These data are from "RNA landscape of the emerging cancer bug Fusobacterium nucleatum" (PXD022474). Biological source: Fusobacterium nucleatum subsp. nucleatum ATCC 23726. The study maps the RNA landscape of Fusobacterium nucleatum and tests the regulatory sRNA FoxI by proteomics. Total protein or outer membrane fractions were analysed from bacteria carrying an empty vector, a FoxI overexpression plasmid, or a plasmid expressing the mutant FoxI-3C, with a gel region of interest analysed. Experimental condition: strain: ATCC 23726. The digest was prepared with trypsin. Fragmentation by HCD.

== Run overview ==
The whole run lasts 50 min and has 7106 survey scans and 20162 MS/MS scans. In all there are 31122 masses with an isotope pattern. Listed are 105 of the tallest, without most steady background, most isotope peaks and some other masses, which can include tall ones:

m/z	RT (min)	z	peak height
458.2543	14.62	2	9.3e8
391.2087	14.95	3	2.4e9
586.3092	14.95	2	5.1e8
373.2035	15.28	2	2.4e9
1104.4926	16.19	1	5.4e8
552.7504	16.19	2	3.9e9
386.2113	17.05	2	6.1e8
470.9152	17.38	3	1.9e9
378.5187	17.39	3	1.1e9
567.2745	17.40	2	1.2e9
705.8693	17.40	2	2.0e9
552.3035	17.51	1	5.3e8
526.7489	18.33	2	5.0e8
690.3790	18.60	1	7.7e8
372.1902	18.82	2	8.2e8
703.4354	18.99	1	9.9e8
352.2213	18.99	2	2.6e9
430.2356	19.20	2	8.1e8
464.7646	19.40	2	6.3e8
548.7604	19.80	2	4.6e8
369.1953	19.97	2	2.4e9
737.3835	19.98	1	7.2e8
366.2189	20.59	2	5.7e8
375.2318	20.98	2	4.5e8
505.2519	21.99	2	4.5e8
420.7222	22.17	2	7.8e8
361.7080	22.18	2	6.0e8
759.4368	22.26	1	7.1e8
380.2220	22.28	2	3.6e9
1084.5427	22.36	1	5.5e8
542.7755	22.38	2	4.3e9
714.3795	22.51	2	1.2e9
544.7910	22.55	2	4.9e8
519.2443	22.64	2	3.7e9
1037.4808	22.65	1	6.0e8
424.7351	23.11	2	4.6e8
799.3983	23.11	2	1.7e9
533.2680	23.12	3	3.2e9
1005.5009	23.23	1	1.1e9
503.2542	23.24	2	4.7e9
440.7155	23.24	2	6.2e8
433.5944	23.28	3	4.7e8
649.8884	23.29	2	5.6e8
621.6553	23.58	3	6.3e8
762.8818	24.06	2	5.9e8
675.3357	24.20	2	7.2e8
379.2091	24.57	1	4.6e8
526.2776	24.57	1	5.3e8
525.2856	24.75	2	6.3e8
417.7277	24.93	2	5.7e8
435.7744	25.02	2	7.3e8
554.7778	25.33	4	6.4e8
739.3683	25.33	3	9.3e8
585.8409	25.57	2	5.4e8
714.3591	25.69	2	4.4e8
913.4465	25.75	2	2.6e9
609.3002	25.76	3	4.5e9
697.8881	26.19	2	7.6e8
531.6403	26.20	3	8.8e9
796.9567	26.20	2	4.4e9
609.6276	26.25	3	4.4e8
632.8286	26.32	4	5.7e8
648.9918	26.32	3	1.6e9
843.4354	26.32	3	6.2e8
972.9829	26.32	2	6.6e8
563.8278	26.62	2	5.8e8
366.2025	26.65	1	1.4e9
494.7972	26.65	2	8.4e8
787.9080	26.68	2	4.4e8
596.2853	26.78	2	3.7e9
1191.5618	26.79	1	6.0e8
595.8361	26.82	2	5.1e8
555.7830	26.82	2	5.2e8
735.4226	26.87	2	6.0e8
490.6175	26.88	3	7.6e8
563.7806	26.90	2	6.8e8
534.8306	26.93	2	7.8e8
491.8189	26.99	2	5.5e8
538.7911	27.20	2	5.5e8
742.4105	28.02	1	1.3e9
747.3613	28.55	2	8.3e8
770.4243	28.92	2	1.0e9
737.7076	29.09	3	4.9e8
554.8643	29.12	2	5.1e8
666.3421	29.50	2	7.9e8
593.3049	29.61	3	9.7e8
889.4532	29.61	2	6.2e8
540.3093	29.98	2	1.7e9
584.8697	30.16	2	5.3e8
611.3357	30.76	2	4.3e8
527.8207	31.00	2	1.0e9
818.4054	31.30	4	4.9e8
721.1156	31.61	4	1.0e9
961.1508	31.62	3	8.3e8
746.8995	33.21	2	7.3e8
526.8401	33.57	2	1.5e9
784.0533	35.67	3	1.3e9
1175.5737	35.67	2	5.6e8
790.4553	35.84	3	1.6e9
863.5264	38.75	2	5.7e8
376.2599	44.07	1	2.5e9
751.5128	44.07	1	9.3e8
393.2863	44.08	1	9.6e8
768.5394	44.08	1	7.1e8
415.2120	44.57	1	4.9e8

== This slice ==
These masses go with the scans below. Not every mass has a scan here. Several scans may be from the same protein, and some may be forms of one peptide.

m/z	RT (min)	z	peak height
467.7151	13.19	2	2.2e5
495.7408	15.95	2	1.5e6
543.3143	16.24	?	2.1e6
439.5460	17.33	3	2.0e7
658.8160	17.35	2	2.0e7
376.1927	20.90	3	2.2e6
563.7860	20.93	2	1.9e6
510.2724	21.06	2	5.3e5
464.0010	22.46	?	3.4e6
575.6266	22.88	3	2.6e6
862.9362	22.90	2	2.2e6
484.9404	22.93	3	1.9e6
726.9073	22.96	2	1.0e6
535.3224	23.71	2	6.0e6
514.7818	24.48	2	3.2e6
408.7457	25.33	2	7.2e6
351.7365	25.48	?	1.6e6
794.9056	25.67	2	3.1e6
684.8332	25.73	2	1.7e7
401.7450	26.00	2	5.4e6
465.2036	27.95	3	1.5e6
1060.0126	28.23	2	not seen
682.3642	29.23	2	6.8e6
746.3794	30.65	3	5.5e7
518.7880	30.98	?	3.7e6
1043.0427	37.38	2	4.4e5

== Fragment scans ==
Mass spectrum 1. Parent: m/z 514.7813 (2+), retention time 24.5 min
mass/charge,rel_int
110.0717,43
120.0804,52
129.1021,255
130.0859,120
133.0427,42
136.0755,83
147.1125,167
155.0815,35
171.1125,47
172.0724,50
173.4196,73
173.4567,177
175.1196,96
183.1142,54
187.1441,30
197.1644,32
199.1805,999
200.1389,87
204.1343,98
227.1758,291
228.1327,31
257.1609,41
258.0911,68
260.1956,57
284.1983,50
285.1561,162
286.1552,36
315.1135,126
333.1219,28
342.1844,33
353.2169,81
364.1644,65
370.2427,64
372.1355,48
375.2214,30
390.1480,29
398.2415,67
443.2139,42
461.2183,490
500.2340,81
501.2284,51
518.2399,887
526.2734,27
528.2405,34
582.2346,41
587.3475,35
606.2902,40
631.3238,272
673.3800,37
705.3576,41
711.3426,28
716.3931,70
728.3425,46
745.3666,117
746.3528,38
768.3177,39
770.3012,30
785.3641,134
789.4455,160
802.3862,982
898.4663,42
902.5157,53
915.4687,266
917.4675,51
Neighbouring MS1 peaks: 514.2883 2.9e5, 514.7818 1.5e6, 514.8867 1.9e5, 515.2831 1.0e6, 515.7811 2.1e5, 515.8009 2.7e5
Best candidate: ILGNIGPC(cam)GK (99%)
From: PSP1 C-terminal domain protein (yaaT, D5REE9)
Matched peaks: y1+ +K = 147.1125; y2+ +G = 204.1343; y3+ +C(cam) = 364.1644; y4+ +P = 461.2183; y5+ +G = 518.2399; y6+ +I = 631.3238; y7+ +N = 745.3666; y8+ +G = 802.3862; y9+ +L = 915.4687; b2+ +IL = 227.1758; b3+ +G = 284.1983; b4+ +N = 398.2415; y1-H2O+ = 129.1021; y1-NH3+ = 130.0859; y7-NH3+ = 728.3425; y8-NH3+ = 785.3641; a2+ = 199.1805; a4+ = 370.2427; int(GP) = 155.0815; int(LG) = 171.1125; int(GN) = 172.0724; int(NI-CO) = 200.1389; int(NI) = 228.1327; int(PC(cam)) = 258.0911; int(LGN) = 285.1561; int(GPC(cam)) = 315.1135; int(GPC(cam)G) = 372.1355; imm C(cam) = 133.0427

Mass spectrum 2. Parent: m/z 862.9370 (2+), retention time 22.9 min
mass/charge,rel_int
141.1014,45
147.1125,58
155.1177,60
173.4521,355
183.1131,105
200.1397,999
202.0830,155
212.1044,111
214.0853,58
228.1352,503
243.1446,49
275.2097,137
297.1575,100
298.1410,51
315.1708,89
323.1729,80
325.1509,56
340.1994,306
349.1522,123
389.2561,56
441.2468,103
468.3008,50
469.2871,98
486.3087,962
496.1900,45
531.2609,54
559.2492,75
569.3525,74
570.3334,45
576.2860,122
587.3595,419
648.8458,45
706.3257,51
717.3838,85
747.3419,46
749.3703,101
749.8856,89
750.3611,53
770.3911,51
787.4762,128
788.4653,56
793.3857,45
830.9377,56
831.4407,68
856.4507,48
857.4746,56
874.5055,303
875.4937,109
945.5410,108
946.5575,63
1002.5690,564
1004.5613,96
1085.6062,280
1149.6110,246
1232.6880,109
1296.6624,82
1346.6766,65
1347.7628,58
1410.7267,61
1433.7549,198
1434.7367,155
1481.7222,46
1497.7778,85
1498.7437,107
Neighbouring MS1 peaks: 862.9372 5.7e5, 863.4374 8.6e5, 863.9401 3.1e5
Best candidate: NISNFM(ox)GASSITPNKK (99%)
From: Bifunctional protein RfaE, domain I (rfaE, D5RFR1)
Matched peaks: y1+ +K = 147.1125; y2+ +K = 275.2097; y3+ +N = 389.2561; y4+ +P = 486.3087; y5+ +T = 587.3595; y7+ +SI = 787.4762; y8+ +S = 874.5055; y9+ +A = 945.5410; y10+ +G = 1002.5690; y11+ +M(ox) = 1149.6110; y12+ +F = 1296.6624; y12++ = 648.8458; y13+ +N = 1410.7267; y14+ +S = 1497.7778; y14++ = 749.3703; b2+ +NI = 228.1352; b3+ +S = 315.1708; b5+ +NF = 576.2860; y4-H2O+ = 468.3008; y4-NH3+ = 469.2871; y5-H2O+ = 569.3525; y5-NH3+ = 570.3334; y8-NH3+ = 857.4746; y11-CH4SO+ = 1085.6062; y14-CH4SO+ = 1433.7549; y14-CH4SO++ = 717.3838; b3-H2O+ = 297.1575; b3-NH3+ = 298.1410; b5-NH3+ = 559.2492; a2+ = 200.1397; int(SN) = 202.0830; int(PN) = 212.1044; int(PNK) = 340.1994; int(SNF) = 349.1522; int(SNFM(ox)) = 496.1900

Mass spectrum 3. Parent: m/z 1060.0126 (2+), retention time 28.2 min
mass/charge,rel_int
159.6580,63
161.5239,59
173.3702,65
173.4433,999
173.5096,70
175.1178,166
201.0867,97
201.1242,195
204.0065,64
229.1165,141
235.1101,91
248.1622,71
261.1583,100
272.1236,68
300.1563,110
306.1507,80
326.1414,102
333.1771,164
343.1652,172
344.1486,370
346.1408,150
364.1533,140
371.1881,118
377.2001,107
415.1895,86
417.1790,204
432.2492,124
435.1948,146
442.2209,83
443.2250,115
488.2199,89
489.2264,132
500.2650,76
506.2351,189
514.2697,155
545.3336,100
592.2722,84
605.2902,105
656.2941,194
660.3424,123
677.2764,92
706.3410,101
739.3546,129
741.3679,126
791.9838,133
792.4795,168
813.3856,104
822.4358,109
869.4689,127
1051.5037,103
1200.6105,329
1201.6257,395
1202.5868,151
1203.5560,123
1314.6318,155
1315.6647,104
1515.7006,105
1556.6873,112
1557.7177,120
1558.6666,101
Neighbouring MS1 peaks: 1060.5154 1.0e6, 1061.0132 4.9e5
Best candidate: EAYAAVEANPSENIDIVGEK (90%)
From: Bifunctional protein RfaE, domain I (rfaE, D5RFR1)
Matched peaks: y3+ +GEK = 333.1771; y4+ +V = 432.2492; y5+ +I = 545.3336; y11+ = 1200.6105; y12+ +N = 1314.6318; b2+ +EA = 201.0867; b3+ +Y = 364.1533; b4+ +A = 435.1948; b6+ +AV = 605.2902; y8-H2O+ = 869.4689; b3-H2O+ = 346.1408; b4-H2O+ = 417.1790; b5-H2O+ = 488.2199; b15-H2O+ = 1556.6873; parent-NH3++ = 1051.5037; int(AVE) = 300.1563

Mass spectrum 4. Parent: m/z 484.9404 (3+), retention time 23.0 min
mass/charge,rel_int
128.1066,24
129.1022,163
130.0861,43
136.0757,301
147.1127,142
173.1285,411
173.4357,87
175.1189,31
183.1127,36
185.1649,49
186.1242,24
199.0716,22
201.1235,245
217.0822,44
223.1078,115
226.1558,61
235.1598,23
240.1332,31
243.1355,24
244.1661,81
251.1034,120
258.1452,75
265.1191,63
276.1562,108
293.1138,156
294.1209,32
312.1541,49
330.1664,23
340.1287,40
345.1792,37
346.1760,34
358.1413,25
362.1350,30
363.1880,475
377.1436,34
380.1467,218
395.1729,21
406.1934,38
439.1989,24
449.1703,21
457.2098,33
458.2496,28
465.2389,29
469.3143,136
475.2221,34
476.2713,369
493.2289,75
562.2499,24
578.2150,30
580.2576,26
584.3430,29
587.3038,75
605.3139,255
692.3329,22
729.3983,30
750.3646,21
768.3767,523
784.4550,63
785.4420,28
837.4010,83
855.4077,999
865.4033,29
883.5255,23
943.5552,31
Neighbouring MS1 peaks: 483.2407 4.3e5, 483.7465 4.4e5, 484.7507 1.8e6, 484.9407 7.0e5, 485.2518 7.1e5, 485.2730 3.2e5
Best candidate: ENNVIVTVDPKPK (90%)
From: Bifunctional protein RfaE, domain I (rfaE, D5RFR1)
Matched peaks: y1+ +K = 147.1127; y2+ +P = 244.1661; y4+ +PK = 469.3143; y4++ = 235.1598; y5+ +D = 584.3430; y7+ +TV = 784.4550; y8+ +V = 883.5255; b3+ +ENN = 358.1413; b4+ +V = 457.2098; y1-H2O+ = 129.1022; y1-NH3+ = 130.0861; y2-H2O+ = 226.1558; b3-H2O+ = 340.1287; b4-H2O+ = 439.1989
Likely also present: ISYEISEK (2+), giving b2+ = 201.1235; y2+ = 276.1562; y3+ = 363.1880; y4+ = 476.2713; b4+ = 493.2289; y5+ = 605.3139; y6+ = 768.3767; y7+ = 855.4077

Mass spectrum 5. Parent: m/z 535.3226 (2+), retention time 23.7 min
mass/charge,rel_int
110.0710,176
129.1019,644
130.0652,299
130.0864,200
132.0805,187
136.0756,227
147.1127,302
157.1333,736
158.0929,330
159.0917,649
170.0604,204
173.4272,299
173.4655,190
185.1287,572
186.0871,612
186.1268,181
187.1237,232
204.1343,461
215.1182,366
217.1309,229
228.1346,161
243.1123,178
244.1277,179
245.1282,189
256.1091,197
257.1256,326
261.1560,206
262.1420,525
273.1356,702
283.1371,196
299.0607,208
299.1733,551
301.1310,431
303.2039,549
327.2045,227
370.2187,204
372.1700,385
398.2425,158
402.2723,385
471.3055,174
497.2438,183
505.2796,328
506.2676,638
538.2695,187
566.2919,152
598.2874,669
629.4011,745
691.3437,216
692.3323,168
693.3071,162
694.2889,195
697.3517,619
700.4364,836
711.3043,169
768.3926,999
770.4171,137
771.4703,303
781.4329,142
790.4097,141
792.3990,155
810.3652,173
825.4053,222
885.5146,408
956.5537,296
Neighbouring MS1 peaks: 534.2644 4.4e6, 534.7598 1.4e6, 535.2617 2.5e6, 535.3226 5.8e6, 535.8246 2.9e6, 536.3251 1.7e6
Best candidate: IANAAGGIVVGK (99%)
From: Bifunctional protein RfaE, domain I (rfaE, D5RFR1)
Matched peaks: y1+ +K = 147.1127; y2+ +G = 204.1343; y3+ +V = 303.2039; y4+ +V = 402.2723; y7+ +GGI = 629.4011; y8+ +A = 700.4364; y9+ +A = 771.4703; y10+ +N = 885.5146; y11+ +A = 956.5537; b2+ +IA = 185.1287; b3+ +N = 299.1733; y1-H2O+ = 129.1019; y1-NH3+ = 130.0864; b7-NH3+ = 538.2695; a2+ = 157.1333; int(AGG) = 186.0871; int(GGI) = 228.1346; int(ANA) = 257.1256; int(GGIV) = 327.2045

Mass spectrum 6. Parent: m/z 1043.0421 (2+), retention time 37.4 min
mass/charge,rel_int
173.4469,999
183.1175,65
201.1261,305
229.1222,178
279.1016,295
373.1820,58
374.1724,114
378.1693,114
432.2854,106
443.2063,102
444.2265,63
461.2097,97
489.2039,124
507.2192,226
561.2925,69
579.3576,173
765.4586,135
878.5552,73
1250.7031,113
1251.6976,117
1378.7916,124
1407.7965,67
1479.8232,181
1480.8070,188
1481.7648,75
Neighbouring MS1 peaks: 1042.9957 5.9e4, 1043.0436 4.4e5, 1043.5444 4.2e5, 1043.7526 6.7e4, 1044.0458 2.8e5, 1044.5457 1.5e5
Best candidate: EVYDVTGAGDTVISVFTLAK (90%)
From: Bifunctional protein RfaE, domain I (rfaE, D5RFR1)
Matched peaks: y4+ = 432.2854; y5+ +F = 579.3576; y7+ +SV = 765.4586; y8+ +I = 878.5552; y12+ = 1250.7031; y14+ +GA = 1378.7916; y15+ +T = 1479.8232; b2+ +EV = 229.1222; b4+ +YD = 507.2192; b3-H2O+ = 374.1724; b4-H2O+ = 489.2039; a2+ = 201.1261; int(VYD) = 378.1693; y12+ isotope = 1251.6976

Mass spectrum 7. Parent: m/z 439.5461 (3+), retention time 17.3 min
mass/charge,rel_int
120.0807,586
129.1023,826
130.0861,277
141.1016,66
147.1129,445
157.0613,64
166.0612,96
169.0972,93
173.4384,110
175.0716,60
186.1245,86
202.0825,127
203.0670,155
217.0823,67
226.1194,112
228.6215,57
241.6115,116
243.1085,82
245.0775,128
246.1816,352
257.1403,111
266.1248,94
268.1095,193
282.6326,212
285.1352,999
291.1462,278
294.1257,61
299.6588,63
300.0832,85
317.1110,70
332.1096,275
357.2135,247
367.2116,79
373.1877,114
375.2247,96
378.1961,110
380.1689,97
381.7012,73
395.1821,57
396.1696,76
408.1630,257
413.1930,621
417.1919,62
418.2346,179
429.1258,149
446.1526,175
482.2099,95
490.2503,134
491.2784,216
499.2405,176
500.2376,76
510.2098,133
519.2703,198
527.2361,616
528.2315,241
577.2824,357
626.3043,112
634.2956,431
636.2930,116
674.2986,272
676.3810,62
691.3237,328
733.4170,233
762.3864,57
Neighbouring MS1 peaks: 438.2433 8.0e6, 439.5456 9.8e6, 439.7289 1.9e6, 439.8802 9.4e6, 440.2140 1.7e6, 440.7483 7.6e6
Best candidate: FHQNVNSDEVK (99%)
From: Glutamate dehydrogenase (gluD, D5RE87)
Matched peaks: y1+ +K = 147.1129; y2+ +V = 246.1816; y3+ +E = 375.2247; y4+ +D = 490.2503; y5+ +S = 577.2824; y6+ +N = 691.3237; b2+ +FH = 285.1352; b3+ +Q = 413.1930; b4+ +N = 527.2361; b5+ +V = 626.3043; y1-H2O+ = 129.1023; y1-NH3+ = 130.0861; y3-H2O+ = 357.2135; y6-NH3+ = 674.2986; b3-H2O+ = 395.1821; b3-NH3+ = 396.1696; b4-NH3+ = 510.2098; a2+ = 257.1403; a4+ = 499.2405; int(SD-CO) = 175.0716; int(NS) = 202.0825; int(SD) = 203.0670; int(DE-CO) = 217.0823; int(QN) = 243.1085; int(DE) = 245.0775; int(HQ) = 266.1248; int(NSD) = 317.1110; int(SDE) = 332.1096; int(HQN) = 380.1689; int(NSDE) = 446.1526; imm F = 120.0807

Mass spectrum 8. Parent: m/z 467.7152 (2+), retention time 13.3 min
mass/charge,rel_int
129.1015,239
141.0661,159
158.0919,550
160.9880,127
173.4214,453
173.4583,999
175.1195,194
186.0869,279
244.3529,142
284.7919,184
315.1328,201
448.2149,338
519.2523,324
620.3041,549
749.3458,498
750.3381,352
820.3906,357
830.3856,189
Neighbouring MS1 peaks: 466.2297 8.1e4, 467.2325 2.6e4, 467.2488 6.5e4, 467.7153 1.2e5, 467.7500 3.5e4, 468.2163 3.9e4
Best candidate: NAETASGER (99%)
From: C-type lysozyme inhibitor domain-containing protein (HMPREF0397_2051, D5RFR6)
Matched peaks: y1+ +R = 175.1195; y4+ +SGE = 448.2149; y5+ +A = 519.2523; y6+ +T = 620.3041; y7+ +E = 749.3458; y8+ +A = 820.3906; b2+ +NA = 186.0869; b3+ +E = 315.1328; a2+ = 158.0919

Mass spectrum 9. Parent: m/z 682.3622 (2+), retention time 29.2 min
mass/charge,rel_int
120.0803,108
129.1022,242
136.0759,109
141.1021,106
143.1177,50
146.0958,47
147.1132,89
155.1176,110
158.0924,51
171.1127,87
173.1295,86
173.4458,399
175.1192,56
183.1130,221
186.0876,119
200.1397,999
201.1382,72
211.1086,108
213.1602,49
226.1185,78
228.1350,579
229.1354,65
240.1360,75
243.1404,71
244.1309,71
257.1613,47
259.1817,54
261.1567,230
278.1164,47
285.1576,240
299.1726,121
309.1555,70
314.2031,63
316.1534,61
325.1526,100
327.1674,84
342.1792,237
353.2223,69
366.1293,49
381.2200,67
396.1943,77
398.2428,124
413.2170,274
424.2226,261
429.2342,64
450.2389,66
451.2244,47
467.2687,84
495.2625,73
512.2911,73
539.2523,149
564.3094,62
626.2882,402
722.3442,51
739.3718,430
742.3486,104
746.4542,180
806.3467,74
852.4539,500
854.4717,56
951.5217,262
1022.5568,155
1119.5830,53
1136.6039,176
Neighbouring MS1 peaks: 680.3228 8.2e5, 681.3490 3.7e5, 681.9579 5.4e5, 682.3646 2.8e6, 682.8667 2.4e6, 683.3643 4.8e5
Best candidate: NLNAVILSDYNK (99%)
From: Bifunctional protein RfaE, domain I (rfaE, D5RFR1)
Matched peaks: y1+ +K = 147.1132; y2+ +N = 261.1567; y3+ +Y = 424.2226; y4+ +D = 539.2523; y5+ +S = 626.2882; y6+ +L = 739.3718; y7+ +I = 852.4539; y8+ +V = 951.5217; y9+ +A = 1022.5568; y10+ +N = 1136.6039; b2+ +NL = 228.1350; b3+ +N = 342.1792; b4+ +A = 413.2170; b5+ +V = 512.2911; y1-H2O+ = 129.1022; y2-NH3+ = 244.1309; y6-NH3+ = 722.3442; y10-NH3+ = 1119.5830; b2-NH3+ = 211.1086; b3-NH3+ = 325.1526; b4-NH3+ = 396.1943; b5-NH3+ = 495.2625; a2+ = 200.1397; int(AV-CO) = 143.1177; int(NA-CO) = 158.0924; int(AV) = 171.1127; int(NA) = 186.0876; int(VI) = 213.1602; int(YN) = 278.1164; int(NAV) = 285.1576; int(LNA) = 299.1726; int(LSD) = 316.1534; int(SDY) = 366.1293; int(LNAV) = 398.2428; int(ILSD) = 429.2342; imm Y = 136.0759

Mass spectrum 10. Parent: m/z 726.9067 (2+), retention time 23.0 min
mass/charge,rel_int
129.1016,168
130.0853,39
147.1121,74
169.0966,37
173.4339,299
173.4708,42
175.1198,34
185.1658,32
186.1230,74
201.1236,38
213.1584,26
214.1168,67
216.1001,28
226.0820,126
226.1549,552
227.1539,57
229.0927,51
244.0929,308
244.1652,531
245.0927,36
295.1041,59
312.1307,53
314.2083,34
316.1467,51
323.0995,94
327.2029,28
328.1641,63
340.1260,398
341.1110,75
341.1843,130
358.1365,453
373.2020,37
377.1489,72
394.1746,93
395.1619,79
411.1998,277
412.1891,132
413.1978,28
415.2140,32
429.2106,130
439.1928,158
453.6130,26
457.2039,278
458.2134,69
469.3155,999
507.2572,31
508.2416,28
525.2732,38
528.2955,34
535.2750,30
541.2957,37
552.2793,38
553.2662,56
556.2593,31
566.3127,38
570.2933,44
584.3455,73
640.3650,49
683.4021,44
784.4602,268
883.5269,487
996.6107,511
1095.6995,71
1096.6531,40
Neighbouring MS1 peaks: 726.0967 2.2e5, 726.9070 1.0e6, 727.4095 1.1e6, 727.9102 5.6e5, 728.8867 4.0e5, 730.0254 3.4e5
The same neutral mass as scan 4, at another charge and at about the same time. Shared peaks include scan 4's b3+, b4+, y1+, y2+, y4+, y5+, y7+ and y8+.
Best candidate: ENNVIVTVDPKPK (99%)
From: Bifunctional protein RfaE, domain I (rfaE, D5RFR1)
Matched peaks: y1+ +K = 147.1121; y2+ +P = 244.1652; y4+ +PK = 469.3155; y5+ +D = 584.3455; y6+ +V = 683.4021; y7+ +T = 784.4602; y8+ +V = 883.5269; y9+ +I = 996.6107; b2+ +EN = 244.0929; b3+ +N = 358.1365; b4+ +V = 457.2039; b5+ +I = 570.2933; y1-H2O+ = 129.1016; y1-NH3+ = 130.0853; y2-H2O+ = 226.1549; b2-H2O+ = 226.0820; b3-H2O+ = 340.1260; b3-NH3+ = 341.1110; b4-H2O+ = 439.1928; b5-H2O+ = 552.2793; b5-NH3+ = 553.2662; a2+ = 216.1001; a4+ = 429.2106; int(VI-CO) = 185.1658; int(NV-CO) = 186.1230; int(VT) = 201.1236; int(VI) = 213.1584; int(NV) = 214.1168; int(NN) = 229.0927; int(IVT) = 314.2083; int(NVI) = 327.2029; int(NNV) = 328.1641; int(DPK) = 341.1843

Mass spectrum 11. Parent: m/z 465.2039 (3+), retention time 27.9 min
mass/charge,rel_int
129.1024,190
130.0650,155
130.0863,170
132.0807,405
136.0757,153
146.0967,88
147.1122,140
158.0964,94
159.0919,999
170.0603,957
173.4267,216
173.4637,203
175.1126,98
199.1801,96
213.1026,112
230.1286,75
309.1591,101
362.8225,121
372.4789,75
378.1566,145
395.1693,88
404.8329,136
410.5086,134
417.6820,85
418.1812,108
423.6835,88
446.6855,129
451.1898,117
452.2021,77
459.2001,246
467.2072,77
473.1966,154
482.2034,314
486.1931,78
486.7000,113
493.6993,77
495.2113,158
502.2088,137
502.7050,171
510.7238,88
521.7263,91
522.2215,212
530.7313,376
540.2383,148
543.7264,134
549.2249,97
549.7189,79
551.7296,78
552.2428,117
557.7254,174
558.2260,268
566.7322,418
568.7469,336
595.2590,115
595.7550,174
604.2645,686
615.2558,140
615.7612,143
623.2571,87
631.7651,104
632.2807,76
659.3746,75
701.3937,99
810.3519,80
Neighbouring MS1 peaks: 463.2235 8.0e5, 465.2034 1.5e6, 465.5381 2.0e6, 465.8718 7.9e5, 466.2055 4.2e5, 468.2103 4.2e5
Best candidate: no confident match

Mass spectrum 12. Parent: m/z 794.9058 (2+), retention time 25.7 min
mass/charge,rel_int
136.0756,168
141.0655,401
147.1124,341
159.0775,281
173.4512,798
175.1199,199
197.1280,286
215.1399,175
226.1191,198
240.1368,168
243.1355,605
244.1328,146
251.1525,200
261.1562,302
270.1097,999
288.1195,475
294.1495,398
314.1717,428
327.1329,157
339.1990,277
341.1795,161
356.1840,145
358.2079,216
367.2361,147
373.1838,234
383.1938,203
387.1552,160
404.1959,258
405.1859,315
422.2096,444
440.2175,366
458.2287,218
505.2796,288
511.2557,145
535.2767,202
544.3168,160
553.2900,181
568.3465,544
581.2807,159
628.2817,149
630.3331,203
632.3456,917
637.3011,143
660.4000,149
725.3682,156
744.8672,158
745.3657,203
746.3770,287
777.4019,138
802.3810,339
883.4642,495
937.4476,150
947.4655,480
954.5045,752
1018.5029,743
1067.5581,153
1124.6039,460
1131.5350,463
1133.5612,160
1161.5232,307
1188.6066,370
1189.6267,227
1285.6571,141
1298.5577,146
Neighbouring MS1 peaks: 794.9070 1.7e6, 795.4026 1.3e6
Best candidate: GTELGIASNNPIQM(ox)K (99%)
From: PSP1 C-terminal domain protein (yaaT, D5REE9)
Matched peaks: y1+ +K = 147.1124; y2+ +M(ox) = 294.1495; y3+ +Q = 422.2096; y5+ +PI = 632.3456; y8+ +SNN = 947.4655; y9+ +A = 1018.5029; y11+ +GI = 1188.6066; b2+ +GT = 159.0775; b3+ +E = 288.1195; b5+ +LG = 458.2287; y3-CH4SO+ = 358.2079; y3-H2O+ = 404.1959; y3-NH3+ = 405.1859; y5-CH4SO+ = 568.3465; y8-CH4SO+ = 883.4642; y9-CH4SO+ = 954.5045; y11-CH4SO+ = 1124.6039; b2-H2O+ = 141.0655; b3-H2O+ = 270.1097; b4-H2O+ = 383.1938; b5-H2O+ = 440.2175

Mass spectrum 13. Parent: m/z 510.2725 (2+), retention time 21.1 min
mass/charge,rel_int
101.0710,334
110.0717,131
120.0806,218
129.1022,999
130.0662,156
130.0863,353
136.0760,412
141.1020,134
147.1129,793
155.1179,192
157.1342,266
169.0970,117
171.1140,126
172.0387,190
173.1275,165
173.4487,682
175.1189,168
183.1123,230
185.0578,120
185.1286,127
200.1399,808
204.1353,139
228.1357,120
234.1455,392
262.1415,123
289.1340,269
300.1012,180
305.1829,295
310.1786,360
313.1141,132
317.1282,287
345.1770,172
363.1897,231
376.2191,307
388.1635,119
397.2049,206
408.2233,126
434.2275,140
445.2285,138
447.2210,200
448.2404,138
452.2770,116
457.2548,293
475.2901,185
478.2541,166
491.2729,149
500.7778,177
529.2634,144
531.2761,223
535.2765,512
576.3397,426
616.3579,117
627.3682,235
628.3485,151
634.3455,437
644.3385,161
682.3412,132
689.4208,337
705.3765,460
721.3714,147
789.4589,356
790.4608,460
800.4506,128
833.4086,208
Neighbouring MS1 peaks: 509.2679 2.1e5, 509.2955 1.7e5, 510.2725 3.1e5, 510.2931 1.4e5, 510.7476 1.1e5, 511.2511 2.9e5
Best candidate: DSQLTVATGK (99%)
From: Periplasmic binding protein (HMPREF0397_0124, D5RA89)
Matched peaks: y1+ +K = 147.1129; y2+ +G = 204.1353; y3+ +T = 305.1829; y4+ +A = 376.2191; y5+ +V = 475.2901; y6+ +T = 576.3397; y7+ +L = 689.4208; y1-H2O+ = 129.1022; y1-NH3+ = 130.0863; y8-NH3+ = 800.4506; b2-H2O+ = 185.0578; b3-H2O+ = 313.1141; imm Q = 101.0710

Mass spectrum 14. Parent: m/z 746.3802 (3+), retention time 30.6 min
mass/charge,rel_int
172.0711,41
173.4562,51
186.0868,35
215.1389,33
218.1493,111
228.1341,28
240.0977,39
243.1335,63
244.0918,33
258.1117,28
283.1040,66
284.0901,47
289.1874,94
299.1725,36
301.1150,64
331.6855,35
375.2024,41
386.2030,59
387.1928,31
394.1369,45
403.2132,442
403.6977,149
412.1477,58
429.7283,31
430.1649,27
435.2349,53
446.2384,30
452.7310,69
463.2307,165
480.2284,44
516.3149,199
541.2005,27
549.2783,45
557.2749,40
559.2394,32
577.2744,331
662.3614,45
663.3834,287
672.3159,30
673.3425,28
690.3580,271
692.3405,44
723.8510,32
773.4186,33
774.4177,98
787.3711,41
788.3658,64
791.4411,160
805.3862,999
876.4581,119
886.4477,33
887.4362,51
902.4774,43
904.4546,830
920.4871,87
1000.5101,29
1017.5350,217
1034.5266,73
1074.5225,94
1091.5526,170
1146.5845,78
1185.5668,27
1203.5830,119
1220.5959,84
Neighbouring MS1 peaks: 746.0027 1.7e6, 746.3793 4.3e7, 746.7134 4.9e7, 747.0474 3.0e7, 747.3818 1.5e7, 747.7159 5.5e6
Best candidate: not identified

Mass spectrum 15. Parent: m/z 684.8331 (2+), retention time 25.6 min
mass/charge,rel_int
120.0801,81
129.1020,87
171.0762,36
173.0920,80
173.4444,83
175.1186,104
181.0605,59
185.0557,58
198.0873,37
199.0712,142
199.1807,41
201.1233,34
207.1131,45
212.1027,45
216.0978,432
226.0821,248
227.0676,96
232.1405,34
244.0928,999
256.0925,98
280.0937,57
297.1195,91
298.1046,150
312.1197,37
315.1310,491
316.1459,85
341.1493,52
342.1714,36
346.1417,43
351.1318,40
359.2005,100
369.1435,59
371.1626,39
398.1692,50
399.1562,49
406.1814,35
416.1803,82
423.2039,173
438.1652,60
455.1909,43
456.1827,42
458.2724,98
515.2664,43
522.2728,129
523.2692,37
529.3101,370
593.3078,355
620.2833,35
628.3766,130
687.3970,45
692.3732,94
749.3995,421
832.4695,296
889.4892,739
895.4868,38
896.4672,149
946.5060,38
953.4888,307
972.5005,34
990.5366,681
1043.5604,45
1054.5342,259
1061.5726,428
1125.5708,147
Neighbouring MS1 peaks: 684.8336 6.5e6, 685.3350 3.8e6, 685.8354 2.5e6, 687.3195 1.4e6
Best candidate: NEATGFGVAVTM(ox)R (99%)
From: Glutamate dehydrogenase (gluD, D5RE87)
Matched peaks: y1+ +R = 175.1186; y3+ +TM(ox) = 423.2039; y4+ +V = 522.2728; y5+ +A = 593.3078; y6+ +V = 692.3732; y7+ +G = 749.3995; y8+ +F = 896.4672; y9+ +G = 953.4888; y10+ +T = 1054.5342; y11+ +A = 1125.5708; b2+ +NE = 244.0928; b3+ +A = 315.1310; b4+ +T = 416.1803; y3-NH3+ = 406.1814; y4-CH4SO+ = 458.2724; y5-CH4SO+ = 529.3101; y6-CH4SO+ = 628.3766; y8-CH4SO+ = 832.4695; y9-CH4SO+ = 889.4892; y10-CH4SO+ = 990.5366; y11-CH4SO+ = 1061.5726; b2-H2O+ = 226.0821; b2-NH3+ = 227.0676; b3-H2O+ = 297.1195; b3-NH3+ = 298.1046; b4-H2O+ = 398.1692; b4-NH3+ = 399.1562; b5-H2O+ = 455.1909; a2+ = 216.0978; int(AT) = 173.0920; int(VT) = 201.1233; imm F = 120.0801

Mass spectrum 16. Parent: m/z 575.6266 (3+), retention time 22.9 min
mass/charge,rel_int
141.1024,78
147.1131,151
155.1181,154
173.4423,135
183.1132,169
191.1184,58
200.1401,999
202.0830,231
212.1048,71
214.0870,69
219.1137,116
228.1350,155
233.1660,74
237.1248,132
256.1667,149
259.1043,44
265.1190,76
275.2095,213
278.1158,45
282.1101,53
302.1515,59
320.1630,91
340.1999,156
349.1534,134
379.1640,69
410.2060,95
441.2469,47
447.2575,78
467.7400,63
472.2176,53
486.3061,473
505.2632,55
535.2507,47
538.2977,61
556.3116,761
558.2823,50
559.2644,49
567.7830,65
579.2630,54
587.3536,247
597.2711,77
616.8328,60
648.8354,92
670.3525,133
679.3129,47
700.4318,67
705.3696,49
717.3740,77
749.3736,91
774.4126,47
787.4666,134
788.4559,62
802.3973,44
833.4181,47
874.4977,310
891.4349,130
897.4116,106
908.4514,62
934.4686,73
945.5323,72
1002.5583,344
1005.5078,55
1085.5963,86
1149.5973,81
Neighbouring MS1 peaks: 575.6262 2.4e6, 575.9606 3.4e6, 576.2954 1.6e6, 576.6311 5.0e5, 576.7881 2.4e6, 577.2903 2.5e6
The same neutral mass as scan 2, in a different charge state and at about the same time. Shared peaks include that scan's y5+, y7+, y8+, y9+, y10+, y11+, y12++ and y14++.
Best candidate: NISNFM(ox)GASSITPNKK (99%)
From: Bifunctional protein RfaE, domain I (rfaE, D5RFR1)
Matched peaks: y1+ +K = 147.1131; y2+ +K = 275.2095; y4+ +PN = 486.3061; y5+ +T = 587.3536; y6+ +I = 700.4318; y7+ +S = 787.4666; y8+ +S = 874.4977; y9+ +A = 945.5323; y10+ +G = 1002.5583; y11+ +M(ox) = 1149.5973; y12++ +F = 648.8354; y14++ +SN = 749.3736; b2+ +NI = 228.1350; y11-CH4SO+ = 1085.5963; y12-CH4SO++ = 616.8328; y14-CH4SO++ = 717.3740; a2+ = 200.1401; int(SN) = 202.0830; int(PN) = 212.1048; int(PNK) = 340.1999; int(SNF) = 349.1534; int(TPNK) = 441.2469

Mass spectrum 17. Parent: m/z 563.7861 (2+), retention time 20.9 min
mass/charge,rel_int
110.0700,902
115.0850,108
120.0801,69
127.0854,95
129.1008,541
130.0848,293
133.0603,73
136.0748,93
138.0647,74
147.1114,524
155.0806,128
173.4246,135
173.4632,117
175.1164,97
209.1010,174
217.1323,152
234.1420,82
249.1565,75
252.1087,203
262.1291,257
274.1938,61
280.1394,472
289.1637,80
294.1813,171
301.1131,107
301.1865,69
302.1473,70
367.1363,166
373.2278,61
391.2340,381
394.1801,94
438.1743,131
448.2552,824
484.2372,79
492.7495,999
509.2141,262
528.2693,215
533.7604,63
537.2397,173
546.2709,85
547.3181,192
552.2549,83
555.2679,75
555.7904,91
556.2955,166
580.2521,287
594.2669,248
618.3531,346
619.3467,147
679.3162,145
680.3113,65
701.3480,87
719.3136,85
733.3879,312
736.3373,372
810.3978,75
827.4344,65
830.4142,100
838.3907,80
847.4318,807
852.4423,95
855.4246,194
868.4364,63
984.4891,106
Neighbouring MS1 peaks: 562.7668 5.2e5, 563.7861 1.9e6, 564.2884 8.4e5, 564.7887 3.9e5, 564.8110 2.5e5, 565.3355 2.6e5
Best candidate: AAHNDAVGPFK (99%)
From: Glutamate dehydrogenase (gluD, D5RE87)
Matched peaks: y1+ +K = 147.1114; y2+ +F = 294.1813; y3+ +P = 391.2340; y4+ +G = 448.2552; y5+ +V = 547.3181; y6+ +A = 618.3531; y7+ +D = 733.3879; y8+ +N = 847.4318; y9+ +H = 984.4891; y9++ = 492.7495; y10++ +A = 528.2693; b3+ +AAH = 280.1394; b4+ +N = 394.1801; b5+ +D = 509.2141; b6+ +A = 580.2521; b7+ +V = 679.3162; b8+ +G = 736.3373; y1-H2O+ = 129.1008; y1-NH3+ = 130.0848; y8-NH3+ = 830.4142; y9-NH3++ = 484.2372; b3-H2O+ = 262.1291; b8-NH3+ = 719.3136; a2+ = 115.0850; a6+ = 552.2549; parent-NH3++ = 555.2679; int(GP-CO) = 127.0854; int(GP) = 155.0806; int(HN) = 252.1087; int(NDA) = 301.1131; int(GPF) = 302.1473; int(HND) = 367.1363; int(AHND) = 438.1743; imm H = 110.0700; imm F = 120.0801

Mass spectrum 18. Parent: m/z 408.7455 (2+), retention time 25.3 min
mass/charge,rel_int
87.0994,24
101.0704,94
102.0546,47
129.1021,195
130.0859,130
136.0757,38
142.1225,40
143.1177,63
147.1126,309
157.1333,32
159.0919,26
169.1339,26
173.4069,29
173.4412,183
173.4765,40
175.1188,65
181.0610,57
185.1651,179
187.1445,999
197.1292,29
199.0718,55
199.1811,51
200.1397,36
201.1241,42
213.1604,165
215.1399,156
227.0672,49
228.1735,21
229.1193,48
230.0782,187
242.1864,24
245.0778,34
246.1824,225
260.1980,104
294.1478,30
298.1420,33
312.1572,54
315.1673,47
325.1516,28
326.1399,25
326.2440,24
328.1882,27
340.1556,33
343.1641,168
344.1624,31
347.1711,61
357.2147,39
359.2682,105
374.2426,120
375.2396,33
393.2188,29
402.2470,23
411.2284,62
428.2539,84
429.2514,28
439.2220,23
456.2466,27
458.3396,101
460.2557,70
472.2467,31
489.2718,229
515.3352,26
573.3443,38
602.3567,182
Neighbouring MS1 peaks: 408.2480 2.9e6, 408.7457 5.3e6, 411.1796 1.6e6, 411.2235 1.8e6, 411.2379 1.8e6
Best candidate: TIIDNLK (90%)
From: Conjugal transfer protein TraG (EII28_10045, A0A3P1VNH0)
Matched peaks: y1+ +K = 147.1126; y2+ +L = 260.1980; y3+ +N = 374.2426; y4+ +D = 489.2718; y5+ +I = 602.3567; b2+ +TI = 215.1399; y1-H2O+ = 129.1021; y1-NH3+ = 130.0859; y2-H2O+ = 242.1864; y3-NH3+ = 357.2147; y4-NH3+ = 472.2467; b2-H2O+ = 197.1292; a2+ = 187.1445; int(ID-CO) = 201.1241; int(ID) = 229.1193; int(DN) = 230.0782; int(IDN) = 343.1641; int(IIDN) = 456.2466

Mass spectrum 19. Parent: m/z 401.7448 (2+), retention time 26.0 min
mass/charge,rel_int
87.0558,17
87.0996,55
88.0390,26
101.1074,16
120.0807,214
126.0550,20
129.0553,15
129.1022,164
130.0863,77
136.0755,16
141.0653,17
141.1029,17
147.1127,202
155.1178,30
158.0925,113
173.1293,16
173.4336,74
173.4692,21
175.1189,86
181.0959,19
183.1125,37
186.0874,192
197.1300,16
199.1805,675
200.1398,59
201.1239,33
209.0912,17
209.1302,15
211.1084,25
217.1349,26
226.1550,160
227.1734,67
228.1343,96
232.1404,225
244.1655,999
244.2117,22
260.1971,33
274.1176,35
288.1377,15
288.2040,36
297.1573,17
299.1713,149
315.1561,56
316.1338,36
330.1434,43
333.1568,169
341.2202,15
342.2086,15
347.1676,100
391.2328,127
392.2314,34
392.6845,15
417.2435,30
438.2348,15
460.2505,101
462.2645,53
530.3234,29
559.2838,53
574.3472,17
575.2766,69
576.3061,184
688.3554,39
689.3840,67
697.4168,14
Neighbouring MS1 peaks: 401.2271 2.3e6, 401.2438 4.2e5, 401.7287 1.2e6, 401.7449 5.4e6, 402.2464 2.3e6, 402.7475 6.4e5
Best candidate: LINAFPK (95%)
From: Bifunctional protein RfaE, domain I (rfaE, D5RFR1)
Matched peaks: y1+ +K = 147.1127; y2+ +P = 244.1655; y3+ +F = 391.2328; y4+ +A = 462.2645; y5+ +N = 576.3061; b2+ +LI = 227.1734; b3+ +N = 341.2202; y1-H2O+ = 129.1022; y1-NH3+ = 130.0863; y2-H2O+ = 226.1550; y5-NH3+ = 559.2838; a2+ = 199.1805; int(NA-CO) = 158.0925; int(NA) = 186.0874; int(IN-CO) = 200.1398; int(IN) = 228.1343; int(INA) = 299.1713; int(NAF) = 333.1568; imm N = 87.0558; imm K = 101.1074; imm F = 120.0807

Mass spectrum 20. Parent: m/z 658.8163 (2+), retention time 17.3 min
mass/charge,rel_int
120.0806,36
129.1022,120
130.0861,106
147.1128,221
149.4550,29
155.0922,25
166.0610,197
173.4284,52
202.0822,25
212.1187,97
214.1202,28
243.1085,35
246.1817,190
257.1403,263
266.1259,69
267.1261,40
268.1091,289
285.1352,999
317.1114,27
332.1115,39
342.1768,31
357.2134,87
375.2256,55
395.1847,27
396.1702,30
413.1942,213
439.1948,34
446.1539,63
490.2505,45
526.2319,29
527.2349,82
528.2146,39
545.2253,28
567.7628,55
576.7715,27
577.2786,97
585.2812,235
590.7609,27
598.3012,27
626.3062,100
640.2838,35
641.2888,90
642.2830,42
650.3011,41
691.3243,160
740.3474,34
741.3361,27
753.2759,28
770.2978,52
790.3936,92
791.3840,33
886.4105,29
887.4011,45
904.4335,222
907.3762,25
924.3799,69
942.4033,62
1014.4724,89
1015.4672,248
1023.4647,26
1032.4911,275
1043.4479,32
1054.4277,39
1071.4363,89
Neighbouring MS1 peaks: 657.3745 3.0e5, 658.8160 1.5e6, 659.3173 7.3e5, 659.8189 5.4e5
The same neutral mass as scan 7, in a different charge state and at about the same time. Shared peaks include scan 7's b4+, b5+, y1+, y2+, y3+, y4+, y5+ and y6+.
Best candidate: FHQNVNSDEVK (99%)
From: Glutamate dehydrogenase (gluD, D5RE87)
Matched peaks: y1+ +K = 147.1128; y2+ +V = 246.1817; y3+ +E = 375.2256; y4+ +D = 490.2505; y5+ +S = 577.2786; y6+ +N = 691.3243; y7+ +V = 790.3936; y8+ +N = 904.4335; y9+ +Q = 1032.4911; y10++ +H = 585.2812; b2+ +FH = 285.1352; b3+ +Q = 413.1942; b4+ +N = 527.2349; b5+ +V = 626.3062; b6+ +N = 740.3474; b8+ +SD = 942.4033; b9+ +E = 1071.4363; y1-H2O+ = 129.1022; y1-NH3+ = 130.0861; y3-H2O+ = 357.2134; y8-NH3+ = 887.4011; y9-H2O+ = 1014.4724; y9-NH3+ = 1015.4672; y10-NH3++ = 576.7715; b2-H2O+ = 267.1261; b3-H2O+ = 395.1847; b3-NH3+ = 396.1702; b8-H2O+ = 924.3799; b9-NH3+ = 1054.4277; a2+ = 257.1403; a9+ = 1043.4479; parent-NH3++ = 650.3011; int(NS) = 202.0822; int(NV) = 214.1202; int(QN) = 243.1085; int(HQ) = 266.1259; int(NSD) = 317.1114; int(SDE) = 332.1115; int(QNV) = 342.1768; int(NSDE) = 446.1539; imm F = 120.0806

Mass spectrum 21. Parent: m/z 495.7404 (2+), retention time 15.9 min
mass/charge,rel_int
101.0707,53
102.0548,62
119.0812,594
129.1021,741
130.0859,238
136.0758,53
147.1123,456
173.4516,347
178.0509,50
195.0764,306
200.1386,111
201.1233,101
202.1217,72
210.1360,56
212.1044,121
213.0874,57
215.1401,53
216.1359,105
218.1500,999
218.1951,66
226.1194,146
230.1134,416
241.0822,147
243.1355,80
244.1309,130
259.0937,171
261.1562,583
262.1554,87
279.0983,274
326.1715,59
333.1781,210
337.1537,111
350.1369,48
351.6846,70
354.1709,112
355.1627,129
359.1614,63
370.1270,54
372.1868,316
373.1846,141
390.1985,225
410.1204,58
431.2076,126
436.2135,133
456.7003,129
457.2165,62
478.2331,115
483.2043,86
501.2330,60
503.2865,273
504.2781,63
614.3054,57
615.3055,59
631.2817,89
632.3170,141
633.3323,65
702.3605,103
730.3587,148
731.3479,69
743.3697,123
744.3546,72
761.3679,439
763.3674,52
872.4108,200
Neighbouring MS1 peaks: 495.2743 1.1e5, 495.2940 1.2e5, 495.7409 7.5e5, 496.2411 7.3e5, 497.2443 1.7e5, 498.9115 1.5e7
Best candidate: TQEEIENK (99%)
From: PSP1 C-terminal domain protein (yaaT, D5REE9)
Matched peaks: y1+ +K = 147.1123; y2+ +N = 261.1562; y3+ +E = 390.1985; y4+ +I = 503.2865; y5+ +E = 632.3170; y6+ +E = 761.3679; b2+ +TQ = 230.1134; b3+ +E = 359.1614; y1-H2O+ = 129.1021; y1-NH3+ = 130.0859; y2-NH3+ = 244.1309; y3-H2O+ = 372.1868; y4-H2O++ = 243.1355; y5-H2O+ = 614.3054; y5-NH3+ = 615.3055; y6-H2O+ = 743.3697; y6-NH3+ = 744.3546; y7-NH3+ = 872.4108; y7-H2O++ = 436.2135; b2-H2O+ = 212.1044; b2-NH3+ = 213.0874; a2+ = 202.1217; imm Q = 101.0707; imm E = 102.0548

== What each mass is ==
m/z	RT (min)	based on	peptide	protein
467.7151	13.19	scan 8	NAETASGER	C-type lysozyme inhibitor domain-containing protein (D5RFR6)
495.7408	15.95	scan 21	TQEEIENK	yaaT
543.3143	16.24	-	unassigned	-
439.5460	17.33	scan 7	FHQNVNSDEVK	gluD
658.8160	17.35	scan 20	FHQNVNSDEVK	gluD
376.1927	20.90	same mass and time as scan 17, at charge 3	AAHNDAVGPFK	gluD
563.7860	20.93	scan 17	AAHNDAVGPFK	gluD
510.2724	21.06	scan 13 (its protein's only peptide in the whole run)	DSQLTVATGK	Periplasmic binding protein (D5RA89) (rests on one peptide)
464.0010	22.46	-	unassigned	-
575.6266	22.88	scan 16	NISNFM(ox)GASSITPNKK	rfaE
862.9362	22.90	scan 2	NISNFM(ox)GASSITPNKK	rfaE
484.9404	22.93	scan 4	ENNVIVTVDPKPK	rfaE
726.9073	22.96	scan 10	ENNVIVTVDPKPK	rfaE
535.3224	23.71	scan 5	IANAAGGIVVGK	rfaE
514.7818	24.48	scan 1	ILGNIGPC(cam)GK	yaaT
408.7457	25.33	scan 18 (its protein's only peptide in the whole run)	TIIDNLK	Conjugal transfer protein TraG (A0A3P1VNH0) (rests on one peptide)
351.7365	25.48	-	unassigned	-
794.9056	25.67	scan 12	GTELGIASNNPIQM(ox)K	yaaT
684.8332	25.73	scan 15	NEATGFGVAVTM(ox)R	gluD
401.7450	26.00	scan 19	LINAFPK	rfaE
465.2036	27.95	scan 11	unassigned	-
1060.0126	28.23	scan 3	EAYAAVEANPSENIDIVGEK	rfaE
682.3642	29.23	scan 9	NLNAVILSDYNK	rfaE
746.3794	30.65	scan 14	unassigned	-
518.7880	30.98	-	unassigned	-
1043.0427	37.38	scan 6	EVYDVTGAGDTVISVFTLAK	rfaE

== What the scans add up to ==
- Scans 1, 12 and 21: 3 peptides of PSP1 C-terminal domain protein (yaaT, D5REE9). These scans cover residues 61-75, 177-186 and 300-307 of its 312 residues.
- Scans 2, 3, 4, 5, 6, 9, 10, 16 and 19: 7 peptides of Bifunctional protein RfaE, domain I (rfaE, D5RFR1). These scans cover residues 83-89, 146-157, 174-222, 257-276 and 288-299 of its 326 residues.
- Scans 7, 15, 17 and 20: 3 peptides of Glutamate dehydrogenase (gluD, D5RE87). These scans cover residues 61-71, 76-86 and 188-200 of its 425 residues.